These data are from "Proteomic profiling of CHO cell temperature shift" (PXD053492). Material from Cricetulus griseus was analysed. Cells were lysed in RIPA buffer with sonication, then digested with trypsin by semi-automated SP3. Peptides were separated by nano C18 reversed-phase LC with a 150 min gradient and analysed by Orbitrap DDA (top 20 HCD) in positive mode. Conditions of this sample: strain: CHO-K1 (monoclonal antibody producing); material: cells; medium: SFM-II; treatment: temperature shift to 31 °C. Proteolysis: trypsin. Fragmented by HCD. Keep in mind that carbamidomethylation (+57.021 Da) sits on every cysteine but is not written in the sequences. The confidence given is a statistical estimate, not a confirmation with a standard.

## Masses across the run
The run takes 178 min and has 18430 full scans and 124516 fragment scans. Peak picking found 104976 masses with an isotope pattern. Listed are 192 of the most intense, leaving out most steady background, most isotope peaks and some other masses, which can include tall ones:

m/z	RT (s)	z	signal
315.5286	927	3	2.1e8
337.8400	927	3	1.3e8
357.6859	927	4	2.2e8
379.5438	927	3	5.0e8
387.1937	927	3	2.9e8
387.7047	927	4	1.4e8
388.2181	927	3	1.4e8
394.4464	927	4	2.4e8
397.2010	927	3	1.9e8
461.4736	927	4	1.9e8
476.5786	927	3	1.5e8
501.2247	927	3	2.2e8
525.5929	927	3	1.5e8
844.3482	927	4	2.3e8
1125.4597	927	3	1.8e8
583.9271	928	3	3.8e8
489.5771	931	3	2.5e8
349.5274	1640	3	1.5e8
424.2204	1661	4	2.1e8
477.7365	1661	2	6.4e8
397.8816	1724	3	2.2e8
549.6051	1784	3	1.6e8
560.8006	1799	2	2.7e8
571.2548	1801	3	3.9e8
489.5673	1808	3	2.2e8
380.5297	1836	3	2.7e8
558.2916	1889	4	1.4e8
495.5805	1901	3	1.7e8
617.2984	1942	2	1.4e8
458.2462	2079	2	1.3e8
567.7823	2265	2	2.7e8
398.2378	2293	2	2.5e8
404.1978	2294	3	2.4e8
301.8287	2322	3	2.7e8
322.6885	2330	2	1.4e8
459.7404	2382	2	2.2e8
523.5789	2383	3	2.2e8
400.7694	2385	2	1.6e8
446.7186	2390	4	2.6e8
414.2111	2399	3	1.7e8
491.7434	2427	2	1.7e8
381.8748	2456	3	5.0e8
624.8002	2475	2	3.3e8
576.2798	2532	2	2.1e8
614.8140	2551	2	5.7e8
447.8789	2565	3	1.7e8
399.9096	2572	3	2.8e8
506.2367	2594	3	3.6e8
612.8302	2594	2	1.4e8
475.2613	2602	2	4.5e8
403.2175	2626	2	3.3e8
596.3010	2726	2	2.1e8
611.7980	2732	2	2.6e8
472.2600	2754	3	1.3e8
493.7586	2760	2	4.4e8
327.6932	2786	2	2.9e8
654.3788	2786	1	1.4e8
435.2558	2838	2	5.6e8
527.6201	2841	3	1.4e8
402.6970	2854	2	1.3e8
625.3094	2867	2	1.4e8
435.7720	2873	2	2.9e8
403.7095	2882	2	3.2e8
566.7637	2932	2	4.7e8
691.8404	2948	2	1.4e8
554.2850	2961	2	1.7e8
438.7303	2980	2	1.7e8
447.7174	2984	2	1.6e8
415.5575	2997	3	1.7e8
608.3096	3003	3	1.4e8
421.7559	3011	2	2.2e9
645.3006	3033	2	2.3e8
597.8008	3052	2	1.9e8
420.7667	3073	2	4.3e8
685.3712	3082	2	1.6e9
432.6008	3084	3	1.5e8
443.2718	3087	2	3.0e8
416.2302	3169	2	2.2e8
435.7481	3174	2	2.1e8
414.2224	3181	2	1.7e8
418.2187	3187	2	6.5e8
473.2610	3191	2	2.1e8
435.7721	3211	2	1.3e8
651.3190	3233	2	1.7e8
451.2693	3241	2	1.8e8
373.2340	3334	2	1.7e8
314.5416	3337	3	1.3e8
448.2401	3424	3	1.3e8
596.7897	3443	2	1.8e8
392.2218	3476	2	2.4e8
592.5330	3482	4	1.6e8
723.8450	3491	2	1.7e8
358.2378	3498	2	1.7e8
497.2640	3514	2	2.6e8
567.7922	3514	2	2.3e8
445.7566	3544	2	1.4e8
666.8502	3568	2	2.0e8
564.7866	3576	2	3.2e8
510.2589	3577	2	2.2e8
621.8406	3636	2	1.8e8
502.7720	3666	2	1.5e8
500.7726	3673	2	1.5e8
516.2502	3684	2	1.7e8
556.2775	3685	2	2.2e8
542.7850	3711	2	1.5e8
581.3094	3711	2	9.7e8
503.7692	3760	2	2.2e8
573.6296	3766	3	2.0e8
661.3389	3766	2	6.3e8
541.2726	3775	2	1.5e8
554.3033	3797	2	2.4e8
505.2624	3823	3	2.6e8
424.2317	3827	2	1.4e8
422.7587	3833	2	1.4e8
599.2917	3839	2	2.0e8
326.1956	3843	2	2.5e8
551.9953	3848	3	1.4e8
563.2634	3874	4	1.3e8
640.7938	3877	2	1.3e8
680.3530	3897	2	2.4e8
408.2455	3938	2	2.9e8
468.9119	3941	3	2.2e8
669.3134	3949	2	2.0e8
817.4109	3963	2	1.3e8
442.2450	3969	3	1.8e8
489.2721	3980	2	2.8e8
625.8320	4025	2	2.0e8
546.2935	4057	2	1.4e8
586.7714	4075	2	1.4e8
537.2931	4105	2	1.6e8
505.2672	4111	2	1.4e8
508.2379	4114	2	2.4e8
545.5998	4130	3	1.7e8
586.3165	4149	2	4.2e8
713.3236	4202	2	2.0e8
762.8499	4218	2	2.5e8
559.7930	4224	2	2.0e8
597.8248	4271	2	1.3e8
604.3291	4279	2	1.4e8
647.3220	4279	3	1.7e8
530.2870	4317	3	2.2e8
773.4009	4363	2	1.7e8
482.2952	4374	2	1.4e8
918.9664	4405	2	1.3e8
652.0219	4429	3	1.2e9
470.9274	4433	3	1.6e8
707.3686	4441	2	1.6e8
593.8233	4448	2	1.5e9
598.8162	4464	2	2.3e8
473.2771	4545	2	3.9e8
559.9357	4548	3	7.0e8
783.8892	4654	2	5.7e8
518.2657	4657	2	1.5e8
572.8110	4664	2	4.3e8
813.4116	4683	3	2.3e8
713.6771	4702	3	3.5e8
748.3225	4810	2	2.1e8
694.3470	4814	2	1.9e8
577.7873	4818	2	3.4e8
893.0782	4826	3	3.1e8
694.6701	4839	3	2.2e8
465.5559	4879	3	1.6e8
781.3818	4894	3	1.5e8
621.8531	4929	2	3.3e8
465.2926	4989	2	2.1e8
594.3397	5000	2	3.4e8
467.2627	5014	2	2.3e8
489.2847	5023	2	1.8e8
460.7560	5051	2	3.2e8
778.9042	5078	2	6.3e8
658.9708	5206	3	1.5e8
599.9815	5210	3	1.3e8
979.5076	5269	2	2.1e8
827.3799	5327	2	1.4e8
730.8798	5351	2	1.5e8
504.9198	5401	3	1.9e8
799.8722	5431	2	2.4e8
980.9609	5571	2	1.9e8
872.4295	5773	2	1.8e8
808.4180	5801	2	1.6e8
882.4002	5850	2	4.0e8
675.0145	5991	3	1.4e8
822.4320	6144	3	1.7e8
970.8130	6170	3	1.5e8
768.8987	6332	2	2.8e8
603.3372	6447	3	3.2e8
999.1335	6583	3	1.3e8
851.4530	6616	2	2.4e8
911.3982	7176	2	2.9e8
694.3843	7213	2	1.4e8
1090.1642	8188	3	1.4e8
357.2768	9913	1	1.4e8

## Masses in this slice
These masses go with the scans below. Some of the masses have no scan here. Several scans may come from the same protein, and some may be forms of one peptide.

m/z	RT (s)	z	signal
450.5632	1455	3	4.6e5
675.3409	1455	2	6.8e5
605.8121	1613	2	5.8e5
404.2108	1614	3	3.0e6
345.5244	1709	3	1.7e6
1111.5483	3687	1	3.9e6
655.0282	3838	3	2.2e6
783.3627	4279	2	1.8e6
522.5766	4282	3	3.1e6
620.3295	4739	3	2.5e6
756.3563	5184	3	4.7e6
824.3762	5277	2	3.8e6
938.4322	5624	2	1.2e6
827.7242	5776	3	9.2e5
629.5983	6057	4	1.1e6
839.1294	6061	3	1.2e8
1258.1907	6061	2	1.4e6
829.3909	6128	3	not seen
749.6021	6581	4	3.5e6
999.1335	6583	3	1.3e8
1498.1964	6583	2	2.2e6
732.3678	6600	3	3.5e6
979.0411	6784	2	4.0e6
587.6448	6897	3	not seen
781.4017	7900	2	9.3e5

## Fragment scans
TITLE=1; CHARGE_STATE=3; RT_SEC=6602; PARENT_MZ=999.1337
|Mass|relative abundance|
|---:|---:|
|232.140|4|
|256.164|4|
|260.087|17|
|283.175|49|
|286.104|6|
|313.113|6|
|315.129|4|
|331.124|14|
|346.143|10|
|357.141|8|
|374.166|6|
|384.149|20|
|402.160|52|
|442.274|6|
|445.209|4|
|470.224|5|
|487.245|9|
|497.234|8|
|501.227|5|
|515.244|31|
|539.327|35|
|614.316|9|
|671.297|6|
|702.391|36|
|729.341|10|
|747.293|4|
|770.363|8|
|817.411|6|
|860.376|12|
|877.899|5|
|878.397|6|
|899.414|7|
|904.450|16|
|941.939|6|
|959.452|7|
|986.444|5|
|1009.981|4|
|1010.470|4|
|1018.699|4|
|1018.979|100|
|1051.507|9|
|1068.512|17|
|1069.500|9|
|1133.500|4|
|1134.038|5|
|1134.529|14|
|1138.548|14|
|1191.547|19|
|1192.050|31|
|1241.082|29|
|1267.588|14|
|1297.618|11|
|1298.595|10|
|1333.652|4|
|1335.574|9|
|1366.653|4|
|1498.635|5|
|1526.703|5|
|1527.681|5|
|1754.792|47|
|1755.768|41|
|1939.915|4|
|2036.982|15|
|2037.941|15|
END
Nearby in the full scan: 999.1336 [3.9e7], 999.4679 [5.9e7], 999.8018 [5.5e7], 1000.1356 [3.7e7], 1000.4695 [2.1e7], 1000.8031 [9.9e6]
Call: SGDAAIVDMVPGKPMCVESFSDYPPLGR
Match confidence: almost certain, 99%
Explained peaks: 232.14: y2; 256.16: internal AAI; 260.09: b3; 283.18: internal PGK; 313.11: b4-H2O; 315.13: internal GDAA; 331.12: b4; 346.14: internal VDM; 374.17: a5; 384.15: b5-H2O; 402.16: b5; 442.27: y4; 445.21: internal VDMV; 497.23: b6-H2O; 515.24: b6; 539.33: y5; 614.32: b7; 671.30: internal PGKPMC; 702.39: y6; 729.34: b8; 817.41: y7; 860.38: b9; 877.90: y15++; 878.40: y15++ M+1; 904.45: y8; 941.94: y16++; 959.45: b10; 1009.98: y18-H2O++; 1010.47: y18-NH3++; 1018.98: y18++; 1051.51: y9; 1068.51: y19++; 1134.04: y20++; 1138.55: y10; 1191.55: y21++; 1192.05: y21++ M+1; 1241.08: y22++; 1267.59: y11; 1297.62: y23++; 1366.65: y12; 1526.70: y13; 1754.79: y15; 1939.92: y17; 2036.98: y18

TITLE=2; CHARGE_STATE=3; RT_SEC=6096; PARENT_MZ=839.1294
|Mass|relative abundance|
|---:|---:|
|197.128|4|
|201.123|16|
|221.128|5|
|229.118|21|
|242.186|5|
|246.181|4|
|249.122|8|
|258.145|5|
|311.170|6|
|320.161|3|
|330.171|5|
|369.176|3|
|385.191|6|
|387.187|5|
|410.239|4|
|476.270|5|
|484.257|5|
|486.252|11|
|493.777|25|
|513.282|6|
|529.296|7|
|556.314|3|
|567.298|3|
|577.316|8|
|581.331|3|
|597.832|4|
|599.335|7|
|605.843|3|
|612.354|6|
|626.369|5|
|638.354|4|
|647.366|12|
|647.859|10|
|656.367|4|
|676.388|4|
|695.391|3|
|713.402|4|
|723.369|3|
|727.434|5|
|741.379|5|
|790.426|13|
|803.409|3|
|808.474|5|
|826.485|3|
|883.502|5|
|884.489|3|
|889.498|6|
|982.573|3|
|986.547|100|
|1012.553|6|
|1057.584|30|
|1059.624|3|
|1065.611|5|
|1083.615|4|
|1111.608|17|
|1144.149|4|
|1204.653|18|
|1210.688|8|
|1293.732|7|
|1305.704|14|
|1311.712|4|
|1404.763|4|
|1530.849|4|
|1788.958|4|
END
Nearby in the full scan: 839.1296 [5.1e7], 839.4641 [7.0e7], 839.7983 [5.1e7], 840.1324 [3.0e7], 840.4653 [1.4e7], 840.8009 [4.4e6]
Call: VETGVLKPGMVVTFAPVNVTTEVK
Match confidence: almost certain, 99%
Explained peaks: 197.13: internal PV; 201.12: a2; 221.13: internal TF-CO; 229.12: b2; 242.19: internal LK; 246.18: y2; 249.12: internal TF; 258.15: internal TGV; 311.17: internal PVN; 320.16: internal TFA; 330.17: b3; 369.18: b4-H2O; 385.19: internal PGMV; 387.19: b4; 410.24: internal PVNV; 476.27: y4; 484.26: internal PGMVV; 486.25: b5; 493.78: y9++; 529.30: y10++; 556.31: b11++; 577.32: y5; 581.33: b6-H2O; 599.34: b6; 605.84: b12++; 647.37: b13-H2O++; 647.86: b13-NH3++; 656.37: b13++; 676.39: y6; 727.43: b7; 790.43: y7; 889.50: y8; 986.55: y9; 1012.55: b10; 1057.58: y10; 1083.62: a11; 1111.61: b11; 1144.15: y22++; 1204.65: y11; 1210.69: b12; 1293.73: b13-H2O; 1305.70: y12; 1311.71: b13; 1404.76: y13; 1788.96: y17

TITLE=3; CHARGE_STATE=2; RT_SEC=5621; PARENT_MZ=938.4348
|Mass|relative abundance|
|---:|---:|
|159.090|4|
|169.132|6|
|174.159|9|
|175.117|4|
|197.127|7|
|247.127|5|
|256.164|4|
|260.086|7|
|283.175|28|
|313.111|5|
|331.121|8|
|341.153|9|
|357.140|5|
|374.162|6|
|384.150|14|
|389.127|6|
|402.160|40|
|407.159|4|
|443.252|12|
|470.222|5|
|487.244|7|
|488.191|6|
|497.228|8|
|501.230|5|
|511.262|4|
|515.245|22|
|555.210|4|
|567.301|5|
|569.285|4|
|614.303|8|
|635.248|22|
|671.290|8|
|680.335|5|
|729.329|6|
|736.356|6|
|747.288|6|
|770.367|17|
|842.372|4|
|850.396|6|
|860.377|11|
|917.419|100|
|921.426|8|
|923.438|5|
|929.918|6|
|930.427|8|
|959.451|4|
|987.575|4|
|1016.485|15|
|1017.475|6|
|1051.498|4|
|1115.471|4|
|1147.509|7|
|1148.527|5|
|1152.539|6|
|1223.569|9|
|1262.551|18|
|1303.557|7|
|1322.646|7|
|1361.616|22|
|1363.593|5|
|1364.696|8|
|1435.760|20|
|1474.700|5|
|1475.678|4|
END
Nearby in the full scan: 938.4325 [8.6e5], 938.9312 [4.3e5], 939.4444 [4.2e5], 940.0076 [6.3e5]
Relative to scan 1, the neutral mass is about 1119.52 Da lighter. The peaks in common include scan 1's b3, b4, b5, b6, b7, b8, b9 and b10. Shifted by that mass: that scan's y12 to 247.13 (y2 here).
Call: SGDAAIVDMVPGKPMCVE
Match confidence: almost certain, 99%
Explained peaks: 169.13: internal VP-CO; 197.13: internal VP; 247.13: y2; 256.16: internal AAI; 260.09: b3; 283.18: internal PGK; 313.11: b4-H2O; 331.12: b4; 374.16: a5; 384.15: b5-H2O; 389.13: internal PMC; 402.16: b5; 407.16: y3; 487.24: a6; 497.23: b6-H2O; 515.25: b6; 614.30: b7; 635.25: y5; 729.33: b8; 842.37: b9-H2O; 860.38: b9; 917.42: y8; 929.92: parent-NH3++; 930.43: parent-NH3++ M+1; 959.45: b10; 1016.49: y9; 1147.51: y10; 1262.55: y11; 1361.62: y12; 1474.70: y13

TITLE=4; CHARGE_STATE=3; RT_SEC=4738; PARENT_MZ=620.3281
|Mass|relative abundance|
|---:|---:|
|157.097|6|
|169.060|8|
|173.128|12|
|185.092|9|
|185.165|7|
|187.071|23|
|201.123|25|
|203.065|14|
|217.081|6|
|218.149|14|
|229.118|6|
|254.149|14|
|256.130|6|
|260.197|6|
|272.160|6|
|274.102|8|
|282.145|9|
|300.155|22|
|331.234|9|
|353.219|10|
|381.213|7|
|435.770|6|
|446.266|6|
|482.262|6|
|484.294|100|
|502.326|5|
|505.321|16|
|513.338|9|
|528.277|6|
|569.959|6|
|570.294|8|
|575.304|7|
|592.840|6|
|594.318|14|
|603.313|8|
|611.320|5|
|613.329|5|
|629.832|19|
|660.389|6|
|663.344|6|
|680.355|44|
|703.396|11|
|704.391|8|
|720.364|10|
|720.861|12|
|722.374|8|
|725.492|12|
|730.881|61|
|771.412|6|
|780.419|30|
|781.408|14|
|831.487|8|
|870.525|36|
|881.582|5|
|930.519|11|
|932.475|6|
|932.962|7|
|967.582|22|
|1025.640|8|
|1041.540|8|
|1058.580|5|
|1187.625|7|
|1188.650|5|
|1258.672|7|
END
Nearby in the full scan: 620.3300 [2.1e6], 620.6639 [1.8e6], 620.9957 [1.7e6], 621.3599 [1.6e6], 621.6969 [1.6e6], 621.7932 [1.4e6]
Call: EGIVTTAEQNIKEDIAK
Match confidence: almost certain, 99%
Explained peaks: 169.06: b2-H2O; 187.07: b2; 201.12: y2-NH3; 218.15: y2; 229.12: internal DI; 272.16: a3; 282.15: b3-H2O; 300.16: b3; 331.23: y3; 381.21: b4-H2O; 446.27: y4; 482.26: b5-H2O; 575.30: y5; 594.32: y10++; 629.83: y11++; 680.36: y12++; 703.40: y6; 722.37: y13-NH3++; 730.88: y13++; 771.41: y14-H2O++; 780.42: y14++; 930.52: y8; 1041.54: y9-NH3; 1058.58: y9; 1187.63: y10; 1258.67: y11

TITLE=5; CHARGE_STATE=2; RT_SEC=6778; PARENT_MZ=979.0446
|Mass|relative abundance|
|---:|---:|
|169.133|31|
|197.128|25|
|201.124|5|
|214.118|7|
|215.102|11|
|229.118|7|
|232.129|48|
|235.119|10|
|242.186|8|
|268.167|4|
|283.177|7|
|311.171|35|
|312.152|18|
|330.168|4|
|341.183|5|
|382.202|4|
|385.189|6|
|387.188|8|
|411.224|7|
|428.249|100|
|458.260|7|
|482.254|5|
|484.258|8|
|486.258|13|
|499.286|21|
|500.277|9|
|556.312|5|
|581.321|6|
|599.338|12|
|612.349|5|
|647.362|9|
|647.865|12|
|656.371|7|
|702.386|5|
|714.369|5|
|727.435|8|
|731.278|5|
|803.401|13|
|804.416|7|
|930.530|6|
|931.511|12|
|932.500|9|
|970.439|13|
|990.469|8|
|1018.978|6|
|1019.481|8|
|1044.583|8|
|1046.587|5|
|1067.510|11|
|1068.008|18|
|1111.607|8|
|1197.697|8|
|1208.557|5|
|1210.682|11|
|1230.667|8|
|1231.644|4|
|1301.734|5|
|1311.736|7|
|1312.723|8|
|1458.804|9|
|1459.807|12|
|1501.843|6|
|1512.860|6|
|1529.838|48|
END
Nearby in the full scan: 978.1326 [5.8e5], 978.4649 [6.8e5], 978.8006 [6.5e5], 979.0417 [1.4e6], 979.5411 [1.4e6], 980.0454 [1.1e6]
Against scan 2, the neutral mass is about 558.29 Da lighter. Shared peaks include that scan's b5, b6, b7, b11, b11++, b12, b13 and b13++. Shifted by that mass: scan 2's y7 to 232.13 (y2 here), y9 to 428.25 (y4 here), y10 to 499.29 (y5 here), y17 to 1230.67 (y12 here).
Call: VETGVLKPGMVVTFAPVNV
Match confidence: almost certain, 99%
Explained peaks: 169.13: internal PV-CO; 197.13: internal PV; 201.12: a2; 214.12: y2-H2O; 215.10: y2-NH3; 229.12: b2; 232.13: y2; 242.19: internal LK; 268.17: internal APV; 283.18: internal KPG; 311.17: internal PVN; 312.15: b3-H2O; 330.17: b3; 385.19: internal PGMV; 387.19: b4; 411.22: y4-NH3; 428.25: y4; 458.26: a5; 482.25: y5-NH3; 484.26: internal PGMVV; 486.26: b5; 499.29: y5; 556.31: b11++; 581.32: b6-H2O; 599.34: b6; 647.36: b13-H2O++; 647.87: b13-NH3++; 656.37: b13++; 727.44: b7; 1111.61: b11; 1210.68: b12; 1230.67: y12; 1311.74: b13; 1458.80: b14; 1459.81: b14 M+1; 1501.84: a15; 1529.84: b15

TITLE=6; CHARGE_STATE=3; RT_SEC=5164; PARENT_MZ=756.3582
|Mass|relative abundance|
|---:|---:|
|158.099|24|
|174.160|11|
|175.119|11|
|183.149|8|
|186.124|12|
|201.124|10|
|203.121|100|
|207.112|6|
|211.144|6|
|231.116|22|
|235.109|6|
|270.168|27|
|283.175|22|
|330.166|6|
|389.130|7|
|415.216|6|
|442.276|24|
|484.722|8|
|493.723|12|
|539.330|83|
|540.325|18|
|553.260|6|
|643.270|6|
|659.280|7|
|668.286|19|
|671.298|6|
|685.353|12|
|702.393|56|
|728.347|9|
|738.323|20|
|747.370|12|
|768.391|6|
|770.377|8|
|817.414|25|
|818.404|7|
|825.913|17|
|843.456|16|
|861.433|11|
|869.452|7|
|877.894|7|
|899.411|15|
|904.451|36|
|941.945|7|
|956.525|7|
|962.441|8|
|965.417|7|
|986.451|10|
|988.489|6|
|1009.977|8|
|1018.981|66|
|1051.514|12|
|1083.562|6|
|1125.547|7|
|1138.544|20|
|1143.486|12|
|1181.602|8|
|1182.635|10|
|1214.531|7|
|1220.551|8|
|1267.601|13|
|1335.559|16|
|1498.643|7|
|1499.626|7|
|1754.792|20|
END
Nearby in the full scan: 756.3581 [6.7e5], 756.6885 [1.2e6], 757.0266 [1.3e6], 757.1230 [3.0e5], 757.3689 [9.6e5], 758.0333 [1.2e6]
Relative to scan 1, this peptide measures about 728.33 Da lighter. Recurring here: scan 1's y8, y9, y10, y11, y15, y15++, y16++ and y18++.
Call: MVPGKPMCVESFSDYPPLGR
Match confidence: almost certain, 99%
Explained peaks: 175.12: y1; 183.15: internal PL-CO; 186.12: internal GK; 203.12: a2; 207.11: internal SF-CO; 211.14: internal PL; 231.12: b2; 235.11: internal SF; 270.17: y5++; 283.18: internal PGK; 389.13: internal PMC; 442.28: y4; 539.33: y5; 671.30: internal PGKPMC; 702.39: y6; 817.41: y7; 877.89: y15++; 904.45: y8; 941.95: y16++; 1009.98: y18-H2O++; 1018.98: y18++; 1051.51: y9; 1138.54: y10; 1267.60: y11; 1754.79: y15

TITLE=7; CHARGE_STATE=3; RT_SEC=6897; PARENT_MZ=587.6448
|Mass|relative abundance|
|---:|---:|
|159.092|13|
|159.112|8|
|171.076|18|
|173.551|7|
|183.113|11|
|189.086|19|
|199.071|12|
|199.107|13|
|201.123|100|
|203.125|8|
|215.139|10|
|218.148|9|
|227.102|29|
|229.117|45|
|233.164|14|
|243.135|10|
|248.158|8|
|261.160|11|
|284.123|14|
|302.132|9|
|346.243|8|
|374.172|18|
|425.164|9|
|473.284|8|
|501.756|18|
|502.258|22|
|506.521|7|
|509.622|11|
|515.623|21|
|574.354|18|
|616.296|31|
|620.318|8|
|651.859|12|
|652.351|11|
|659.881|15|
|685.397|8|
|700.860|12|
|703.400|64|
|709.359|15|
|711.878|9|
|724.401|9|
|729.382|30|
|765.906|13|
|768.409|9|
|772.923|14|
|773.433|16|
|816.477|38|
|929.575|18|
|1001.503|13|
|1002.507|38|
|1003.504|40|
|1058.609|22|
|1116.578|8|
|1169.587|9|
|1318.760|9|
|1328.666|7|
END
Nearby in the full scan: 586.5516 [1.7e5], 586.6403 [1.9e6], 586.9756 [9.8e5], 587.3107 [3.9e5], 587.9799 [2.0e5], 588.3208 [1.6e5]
Call: ESPEFLELIEDLKAK
Match confidence: almost certain, 99%
Explained peaks: 189.09: a2; 199.07: b2-H2O; 201.12: y2-NH3; 218.15: y2; 346.24: y3; 374.17: internal PEF; 425.16: b4-H2O; 515.62: y13+++; 574.35: y5; 616.30: internal PEFLE; 659.88: y11++; 703.40: y6; 724.40: y12++; 729.38: internal PEFLEL; 772.92: y13++; 816.48: y7; 1058.61: y9; 1318.76: y11

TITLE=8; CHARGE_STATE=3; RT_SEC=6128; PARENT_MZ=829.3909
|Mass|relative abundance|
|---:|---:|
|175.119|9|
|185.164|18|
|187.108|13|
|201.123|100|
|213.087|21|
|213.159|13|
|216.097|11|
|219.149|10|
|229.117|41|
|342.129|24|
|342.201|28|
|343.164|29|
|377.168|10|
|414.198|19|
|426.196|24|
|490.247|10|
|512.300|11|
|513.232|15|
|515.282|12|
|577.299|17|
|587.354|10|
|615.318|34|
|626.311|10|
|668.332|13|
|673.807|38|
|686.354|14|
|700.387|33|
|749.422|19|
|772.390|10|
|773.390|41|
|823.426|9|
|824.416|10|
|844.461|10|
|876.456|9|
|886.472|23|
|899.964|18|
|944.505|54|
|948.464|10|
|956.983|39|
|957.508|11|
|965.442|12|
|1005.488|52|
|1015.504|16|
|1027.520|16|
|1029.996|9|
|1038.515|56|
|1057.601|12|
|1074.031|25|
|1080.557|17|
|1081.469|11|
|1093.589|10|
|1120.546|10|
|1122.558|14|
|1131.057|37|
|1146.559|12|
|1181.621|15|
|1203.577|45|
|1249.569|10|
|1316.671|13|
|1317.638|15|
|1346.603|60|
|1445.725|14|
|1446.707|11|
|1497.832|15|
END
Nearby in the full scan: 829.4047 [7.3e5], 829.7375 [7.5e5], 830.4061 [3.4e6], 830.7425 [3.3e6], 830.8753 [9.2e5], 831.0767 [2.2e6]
Call: SVSQISPAAADLPDEPDFDEAALK
Match confidence: highly likely, 90%
Explained peaks: 187.11: b2; 515.28: b5; 673.81: y12++; 823.43: b9-H2O; 824.42: b9-NH3; 1005.49: y9; 1027.52: b11; 1122.56: b12-H2O; 1249.57: y11; 1346.60: y12

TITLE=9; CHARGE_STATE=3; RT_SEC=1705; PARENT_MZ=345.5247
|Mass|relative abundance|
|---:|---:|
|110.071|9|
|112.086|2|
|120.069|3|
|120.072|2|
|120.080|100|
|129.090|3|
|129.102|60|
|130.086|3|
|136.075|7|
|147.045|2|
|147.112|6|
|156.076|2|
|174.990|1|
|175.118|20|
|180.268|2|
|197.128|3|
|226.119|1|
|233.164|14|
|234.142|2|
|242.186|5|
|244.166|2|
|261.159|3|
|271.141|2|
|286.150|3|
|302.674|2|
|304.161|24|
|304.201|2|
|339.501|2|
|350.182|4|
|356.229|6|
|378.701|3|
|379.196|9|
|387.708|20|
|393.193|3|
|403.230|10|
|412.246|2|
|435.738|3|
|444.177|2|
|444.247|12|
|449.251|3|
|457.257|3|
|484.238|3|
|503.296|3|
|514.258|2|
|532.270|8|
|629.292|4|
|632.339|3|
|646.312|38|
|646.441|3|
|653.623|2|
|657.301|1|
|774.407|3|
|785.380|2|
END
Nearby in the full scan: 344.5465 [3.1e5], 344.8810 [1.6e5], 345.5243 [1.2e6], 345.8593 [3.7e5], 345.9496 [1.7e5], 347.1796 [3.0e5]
Call: FLKNEVER
Match confidence: almost certain, 99%
Explained peaks: 112.09: imm R-NH3; 120.08: imm F; 175.12: y1; 233.16: a2; 242.19: internal LK; 261.16: b2; 286.15: y2-H2O; 304.16: y2; 356.23: internal LKN; 378.70: y6-H2O++; 379.20: y6-NH3++; 387.71: y6++; 403.23: y3; 435.74: y7-NH3++; 444.25: y7++; 503.30: b4; 514.26: y4-H2O; 532.27: y4; 629.29: y5-NH3; 632.34: b5; 646.31: y5; 774.41: y6

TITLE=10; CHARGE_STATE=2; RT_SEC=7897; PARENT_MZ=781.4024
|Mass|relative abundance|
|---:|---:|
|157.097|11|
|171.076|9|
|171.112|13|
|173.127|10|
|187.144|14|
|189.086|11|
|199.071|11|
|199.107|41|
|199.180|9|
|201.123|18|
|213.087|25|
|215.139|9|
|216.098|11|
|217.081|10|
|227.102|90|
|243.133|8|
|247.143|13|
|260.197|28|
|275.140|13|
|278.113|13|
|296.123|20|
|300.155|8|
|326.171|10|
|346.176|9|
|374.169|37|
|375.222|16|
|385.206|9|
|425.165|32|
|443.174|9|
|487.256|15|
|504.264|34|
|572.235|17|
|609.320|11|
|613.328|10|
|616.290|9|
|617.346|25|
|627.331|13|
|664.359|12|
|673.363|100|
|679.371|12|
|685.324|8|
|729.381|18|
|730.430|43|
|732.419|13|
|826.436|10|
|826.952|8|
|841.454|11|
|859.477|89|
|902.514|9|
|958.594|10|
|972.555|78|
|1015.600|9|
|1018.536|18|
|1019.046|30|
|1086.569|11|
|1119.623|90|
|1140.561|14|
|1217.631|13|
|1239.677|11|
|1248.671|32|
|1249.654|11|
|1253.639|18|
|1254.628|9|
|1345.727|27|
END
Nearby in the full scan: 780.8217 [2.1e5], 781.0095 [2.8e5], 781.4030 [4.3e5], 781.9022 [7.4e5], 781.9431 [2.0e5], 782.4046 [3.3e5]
Relative to scan 7, this peptide measures about 199.12 Da lighter. Moved by the same mass, divided by the ion's charge: scan 7's y5 to 375.22 (y3 here), y7 to 617.35 (y5 here), y9 to 859.48 (y7 here), y11 to 1119.62 (y9 here), y13++ to 673.36 (y11++ here).
Call: ESPEFLELIEDLK
Match confidence: almost certain, 99%
Explained peaks: 189.09: a2; 199.07: b2-H2O; 199.11: internal PE-CO; 215.14: internal LE-CO; 217.08: b2; 227.10: internal PE; 243.13: internal LE; 260.20: y2; 296.12: b3-H2O; 374.17: internal PEF; 375.22: y3; 425.17: b4-H2O; 443.17: b4; 487.26: internal PEFL; 504.26: y4; 572.24: b5-H2O; 616.29: internal PEFLE; 617.35: y5; 664.36: y11-H2O++; 673.36: y11++; 685.32: b6-H2O; 729.38: internal PEFLEL; 730.43: y6; 841.45: y7-H2O; 859.48: y7; 972.56: y8; 1119.62: y9; 1248.67: y10; 1345.73: y11

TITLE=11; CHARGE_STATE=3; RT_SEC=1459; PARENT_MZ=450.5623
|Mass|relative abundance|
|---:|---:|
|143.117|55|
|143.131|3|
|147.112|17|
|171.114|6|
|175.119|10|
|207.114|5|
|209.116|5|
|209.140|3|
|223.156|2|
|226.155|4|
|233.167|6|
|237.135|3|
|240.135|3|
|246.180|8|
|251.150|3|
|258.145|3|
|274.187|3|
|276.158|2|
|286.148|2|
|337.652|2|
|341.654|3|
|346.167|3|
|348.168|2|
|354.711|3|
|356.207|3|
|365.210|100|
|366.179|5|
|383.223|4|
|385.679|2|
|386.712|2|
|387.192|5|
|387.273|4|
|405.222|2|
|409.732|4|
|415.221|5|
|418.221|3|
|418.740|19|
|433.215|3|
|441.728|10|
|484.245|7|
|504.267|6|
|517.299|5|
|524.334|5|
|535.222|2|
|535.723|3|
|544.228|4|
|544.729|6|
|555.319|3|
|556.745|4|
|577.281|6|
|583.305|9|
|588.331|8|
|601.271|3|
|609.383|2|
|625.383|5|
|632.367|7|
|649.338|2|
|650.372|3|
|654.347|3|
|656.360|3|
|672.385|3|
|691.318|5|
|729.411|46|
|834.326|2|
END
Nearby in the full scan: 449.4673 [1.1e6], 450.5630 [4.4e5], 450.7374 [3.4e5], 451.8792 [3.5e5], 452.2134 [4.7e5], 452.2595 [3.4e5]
Call: HVEPNNAAIQEK
Match confidence: almost certain, 99%
Explained peaks: 147.11: y1; 209.14: a2; 237.14: b2; 258.15: y2-H2O; 276.16: y2; 337.65: b6-NH3++; 346.17: b6++; 348.17: b3-H2O; 366.18: b3; 387.19: y3-NH3; 484.25: y9-NH3++; 517.30: y4; 577.28: b5; 588.33: y5; 691.32: b6
Probably co-isolated: AVPKEEVK/2 at m/z 450.26, with 171.11: b2; 246.18: y2; 504.27: y4; 632.37: y5; 654.35: b6; 729.41: y6

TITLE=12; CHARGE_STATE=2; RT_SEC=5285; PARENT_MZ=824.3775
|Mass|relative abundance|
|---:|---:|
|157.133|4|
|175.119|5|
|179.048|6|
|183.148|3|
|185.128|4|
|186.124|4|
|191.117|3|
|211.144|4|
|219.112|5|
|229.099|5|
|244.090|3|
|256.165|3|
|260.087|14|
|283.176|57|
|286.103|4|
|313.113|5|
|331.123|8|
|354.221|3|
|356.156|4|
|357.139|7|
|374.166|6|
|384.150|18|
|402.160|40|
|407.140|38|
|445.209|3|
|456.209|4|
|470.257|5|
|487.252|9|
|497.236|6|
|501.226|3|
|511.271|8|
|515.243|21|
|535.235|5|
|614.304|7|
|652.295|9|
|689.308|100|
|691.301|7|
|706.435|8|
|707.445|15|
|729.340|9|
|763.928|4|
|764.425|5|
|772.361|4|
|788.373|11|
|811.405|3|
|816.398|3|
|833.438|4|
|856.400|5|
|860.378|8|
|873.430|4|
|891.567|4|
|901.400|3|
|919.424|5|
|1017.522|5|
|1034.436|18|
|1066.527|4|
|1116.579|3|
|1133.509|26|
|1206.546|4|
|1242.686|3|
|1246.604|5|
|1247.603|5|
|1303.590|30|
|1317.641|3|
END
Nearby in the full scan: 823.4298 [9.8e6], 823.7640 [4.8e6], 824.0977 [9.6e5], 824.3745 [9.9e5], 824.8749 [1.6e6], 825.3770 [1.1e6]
Relative to scan 3, the neutral mass is about 228.11 Da lighter. The peaks in common include that scan's b3, b4, b5, b6, b7, b8 and b9. Moved by the same mass: that scan's y3 to 179.05 (y1 here), y5 to 407.14 (y3 here), y8 to 689.31 (y6 here), y9 to 788.37 (y7 here), y11 to 1034.44 (y9 here).
Call: SGDAAIVDMVPGKPMC
Match confidence: almost certain, 99%
Explained peaks: 157.13: internal AI-CO; 179.05: y1; 185.13: internal AI; 186.12: internal GK; 229.10: internal PM; 244.09: internal GDA; 256.17: internal AAI; 260.09: b3; 283.18: internal PGK; 313.11: b4-H2O; 331.12: b4; 374.17: a5; 384.15: b5-H2O; 402.16: b5; 407.14: y3; 445.21: internal VDMV; 487.25: a6; 497.24: b6-H2O; 511.27: internal PGKPM; 515.24: b6; 535.24: y4; 614.30: b7; 689.31: y6; 729.34: b8; 788.37: y7; 860.38: b9; 919.42: y8; 1034.44: y9; 1133.51: y10; 1246.60: y11; 1247.60: y11 M+1; 1317.64: y12

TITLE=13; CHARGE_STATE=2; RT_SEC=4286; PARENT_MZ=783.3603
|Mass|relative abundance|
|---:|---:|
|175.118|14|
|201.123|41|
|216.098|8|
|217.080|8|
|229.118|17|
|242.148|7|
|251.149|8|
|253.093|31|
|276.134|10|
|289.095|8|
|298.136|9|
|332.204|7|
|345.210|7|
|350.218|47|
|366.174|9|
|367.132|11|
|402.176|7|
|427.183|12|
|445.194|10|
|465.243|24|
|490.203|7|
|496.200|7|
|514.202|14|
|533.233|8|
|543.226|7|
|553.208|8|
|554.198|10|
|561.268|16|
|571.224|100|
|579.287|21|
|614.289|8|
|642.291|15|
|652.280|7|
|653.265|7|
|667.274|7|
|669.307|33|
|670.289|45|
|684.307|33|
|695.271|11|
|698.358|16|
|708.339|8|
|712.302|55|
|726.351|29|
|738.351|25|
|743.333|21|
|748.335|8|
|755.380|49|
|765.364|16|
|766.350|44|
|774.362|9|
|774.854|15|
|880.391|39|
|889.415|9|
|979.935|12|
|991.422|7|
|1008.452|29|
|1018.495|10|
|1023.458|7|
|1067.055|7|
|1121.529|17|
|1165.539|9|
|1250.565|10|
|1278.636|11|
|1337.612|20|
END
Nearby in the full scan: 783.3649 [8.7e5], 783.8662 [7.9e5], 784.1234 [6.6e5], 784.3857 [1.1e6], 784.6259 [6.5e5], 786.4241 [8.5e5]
Call: DISELQHEEFYR
Match confidence: almost certain, 99%
Explained peaks: 175.12: y1; 201.12: a2; 229.12: b2; 298.14: b3-H2O; 427.18: b4-H2O; 445.19: b4; 561.27: y8++; 614.29: y4; 669.31: y10++; 743.33: y5; 774.36: parent-H2O++; 774.85: parent-NH3++; 880.39: y6; 991.42: y7-NH3; 1008.45: y7; 1121.53: y8; 1250.57: y9; 1337.61: y10

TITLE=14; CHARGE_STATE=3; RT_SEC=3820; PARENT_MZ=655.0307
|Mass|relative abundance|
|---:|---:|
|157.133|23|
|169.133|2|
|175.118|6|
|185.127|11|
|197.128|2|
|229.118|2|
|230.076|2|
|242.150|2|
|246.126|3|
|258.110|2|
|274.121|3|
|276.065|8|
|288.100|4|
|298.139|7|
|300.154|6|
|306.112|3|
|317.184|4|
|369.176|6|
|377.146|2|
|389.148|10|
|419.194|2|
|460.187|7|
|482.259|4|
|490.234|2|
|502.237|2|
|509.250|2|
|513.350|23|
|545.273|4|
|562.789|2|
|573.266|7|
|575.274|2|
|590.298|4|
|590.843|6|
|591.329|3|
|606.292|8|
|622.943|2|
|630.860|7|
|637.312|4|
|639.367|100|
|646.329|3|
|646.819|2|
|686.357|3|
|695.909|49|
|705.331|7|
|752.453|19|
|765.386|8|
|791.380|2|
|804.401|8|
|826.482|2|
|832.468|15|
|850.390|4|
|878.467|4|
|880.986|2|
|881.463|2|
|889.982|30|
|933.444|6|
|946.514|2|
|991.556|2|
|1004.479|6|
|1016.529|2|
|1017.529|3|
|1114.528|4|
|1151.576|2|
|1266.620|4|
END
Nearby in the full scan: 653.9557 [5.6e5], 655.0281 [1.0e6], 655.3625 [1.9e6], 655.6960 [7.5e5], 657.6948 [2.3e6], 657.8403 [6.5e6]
Call: ALDCILPPTRPTDKPLR
Match confidence: almost certain, 99%
Explained peaks: 157.13: a2; 175.12: y1; 185.13: b2; 229.12: internal LD; 246.13: internal CI-CO; 274.12: internal CI; 276.07: internal DC; 300.15: b3; 389.15: internal LDC; 460.19: b4; 513.35: y4; 545.27: a5; 573.27: b5; 590.84: y10++; 630.86: y11-NH3++; 639.37: y11++; 686.36: b6; 695.91: y12++; 752.45: y13++; 765.39: b7-H2O; 826.48: y7; 832.47: y14++; 880.99: y15-H2O++; 881.46: y15-NH3++; 889.98: y15++; 946.51: y16++

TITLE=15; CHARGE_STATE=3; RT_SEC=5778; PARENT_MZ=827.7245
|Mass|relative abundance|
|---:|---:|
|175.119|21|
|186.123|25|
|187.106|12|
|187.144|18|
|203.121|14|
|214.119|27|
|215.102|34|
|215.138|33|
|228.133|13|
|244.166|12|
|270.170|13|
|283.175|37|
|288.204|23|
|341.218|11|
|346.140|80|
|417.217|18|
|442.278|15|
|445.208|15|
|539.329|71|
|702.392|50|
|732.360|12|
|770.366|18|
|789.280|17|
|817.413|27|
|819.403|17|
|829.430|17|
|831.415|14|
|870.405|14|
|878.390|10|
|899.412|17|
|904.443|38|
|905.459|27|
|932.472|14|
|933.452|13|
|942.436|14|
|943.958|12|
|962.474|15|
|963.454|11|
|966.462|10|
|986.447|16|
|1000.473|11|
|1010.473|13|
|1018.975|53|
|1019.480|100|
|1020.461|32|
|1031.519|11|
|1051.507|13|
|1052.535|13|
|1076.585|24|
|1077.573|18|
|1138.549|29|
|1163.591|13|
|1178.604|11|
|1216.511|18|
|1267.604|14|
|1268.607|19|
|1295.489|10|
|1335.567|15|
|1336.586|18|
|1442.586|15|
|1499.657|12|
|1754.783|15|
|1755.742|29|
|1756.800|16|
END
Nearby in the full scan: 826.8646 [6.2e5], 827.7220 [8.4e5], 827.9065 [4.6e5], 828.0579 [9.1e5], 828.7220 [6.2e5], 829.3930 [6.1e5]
Against scan 6, the neutral mass is about 214.10 Da heavier. Recurring here: that scan's y6, y7, y8, y9, y10, y11, y15 and y18++. Shifted by that mass: scan 6's b2 to 445.21 (b4 here).
Call: VDMVPGKPMCVESFSDYPPLGR
Match confidence: almost certain, 99%
Explained peaks: 175.12: y1; 187.11: a2; 215.10: b2; 270.17: y5++; 283.18: internal PGK; 346.14: b3; 417.22: a4; 442.28: y4; 445.21: b4; 539.33: y5; 702.39: y6; 817.41: y7; 904.44: y8; 1010.47: y18-NH3++; 1018.98: y18++; 1019.48: y18++ M+1; 1020.46: b18++; 1051.51: y9; 1138.55: y10; 1267.60: y11; 1268.61: y11 M+1; 1754.78: y15

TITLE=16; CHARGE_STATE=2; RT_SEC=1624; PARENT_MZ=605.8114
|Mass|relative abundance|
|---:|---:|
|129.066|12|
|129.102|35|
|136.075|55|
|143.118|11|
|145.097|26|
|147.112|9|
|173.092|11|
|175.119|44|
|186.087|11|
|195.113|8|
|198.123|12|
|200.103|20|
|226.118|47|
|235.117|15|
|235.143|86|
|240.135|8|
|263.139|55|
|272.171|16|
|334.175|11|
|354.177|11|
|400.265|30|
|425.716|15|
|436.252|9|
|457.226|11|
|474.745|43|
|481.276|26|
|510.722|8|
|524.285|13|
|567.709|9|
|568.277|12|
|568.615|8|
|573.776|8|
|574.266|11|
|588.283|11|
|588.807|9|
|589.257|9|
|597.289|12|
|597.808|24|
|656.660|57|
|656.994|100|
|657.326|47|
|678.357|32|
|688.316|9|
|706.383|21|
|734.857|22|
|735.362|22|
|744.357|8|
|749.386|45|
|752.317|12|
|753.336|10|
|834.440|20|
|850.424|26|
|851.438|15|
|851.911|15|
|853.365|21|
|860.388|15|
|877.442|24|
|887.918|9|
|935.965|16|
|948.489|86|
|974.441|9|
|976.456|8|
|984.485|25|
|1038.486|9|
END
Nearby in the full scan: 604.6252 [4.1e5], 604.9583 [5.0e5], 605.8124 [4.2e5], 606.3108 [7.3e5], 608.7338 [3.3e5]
Call: YVAQAYDKPR
Match confidence: almost certain, 99%
Explained peaks: 136.08: imm Y; 175.12: y1; 235.14: a2; 263.14: b2; 272.17: y2; 334.18: b3; 400.27: y3; 474.75: y8++; 524.29: y9++; 678.36: y5; 749.39: y6; 877.44: y7; 948.49: y8
Probably co-isolated: KPPSAPQQPQPPAPHPQQQHPQNQAHR/5 at m/z 606.11, with 481.28: b5; 706.38: b7; 834.44: b8; 850.42: y7

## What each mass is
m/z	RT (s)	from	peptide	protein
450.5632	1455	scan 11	HVEPNNAAIQEK	Hagh
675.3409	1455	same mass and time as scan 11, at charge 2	HVEPNNAAIQEK	Hagh
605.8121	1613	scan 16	YVAQAYDKPR	Trap1
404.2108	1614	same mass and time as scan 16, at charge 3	YVAQAYDKPR	Trap1
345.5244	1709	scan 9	FLKNEVER	Ccdc6
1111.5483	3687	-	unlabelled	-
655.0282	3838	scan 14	ALDCILPPTRPTDKPLR	EEF1A1
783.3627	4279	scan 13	DISELQHEEFYR	Trap1
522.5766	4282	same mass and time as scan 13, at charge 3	DISELQHEEFYR	Trap1
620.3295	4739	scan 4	EGIVTTAEQNIKEDIAK	Trap1
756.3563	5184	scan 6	MVPGKPMCVESFSDYPPLGR	EEF1A1
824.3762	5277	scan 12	SGDAAIVDMVPGKPMC	EEF1A1
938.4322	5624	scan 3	SGDAAIVDMVPGKPMCVE	EEF1A1
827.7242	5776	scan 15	VDMVPGKPMCVESFSDYPPLGR	EEF1A1
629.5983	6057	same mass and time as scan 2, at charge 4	VETGVLKPGMVVTFAPVNVTTEVK	EEF1A1
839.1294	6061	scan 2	VETGVLKPGMVVTFAPVNVTTEVK	EEF1A1
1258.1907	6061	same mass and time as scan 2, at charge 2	VETGVLKPGMVVTFAPVNVTTEVK	EEF1A1
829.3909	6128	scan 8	SVSQISPAAADLPDEPDFDEAALK	Utp3
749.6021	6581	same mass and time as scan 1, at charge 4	SGDAAIVDMVPGKPMCVESFSDYPPLGR	EEF1A1
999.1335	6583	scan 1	SGDAAIVDMVPGKPMCVESFSDYPPLGR	EEF1A1
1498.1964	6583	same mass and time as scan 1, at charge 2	SGDAAIVDMVPGKPMCVESFSDYPPLGR	EEF1A1
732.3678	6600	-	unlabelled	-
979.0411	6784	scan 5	VETGVLKPGMVVTFAPVNV	EEF1A1
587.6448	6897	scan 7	ESPEFLELIEDLKAK	Utp3
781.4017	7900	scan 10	ESPEFLELIEDLK	Utp3

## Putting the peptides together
- Scans 1, 2, 3, 5, 6, 12, 14 and 15: 8 peptides of Elongation factor 1-alpha 1 (EEF1A1, P62629). These scans cover residues 231-247, 267-290 and 396-423 of its 462 residues.
- Scans 4, 13 and 16: 3 peptides of Heat shock protein 75 kDa, mitochondrial (Trap1, G3I027). These scans cover residues 307-328 and 452-468 of its 706 residues.
- Scans 7, 8 and 10: 3 peptides of Something about silencing protein 10 (Utp3, A0A061IKI3). These scans cover residues 222-236 and 350-373 of its 475 residues.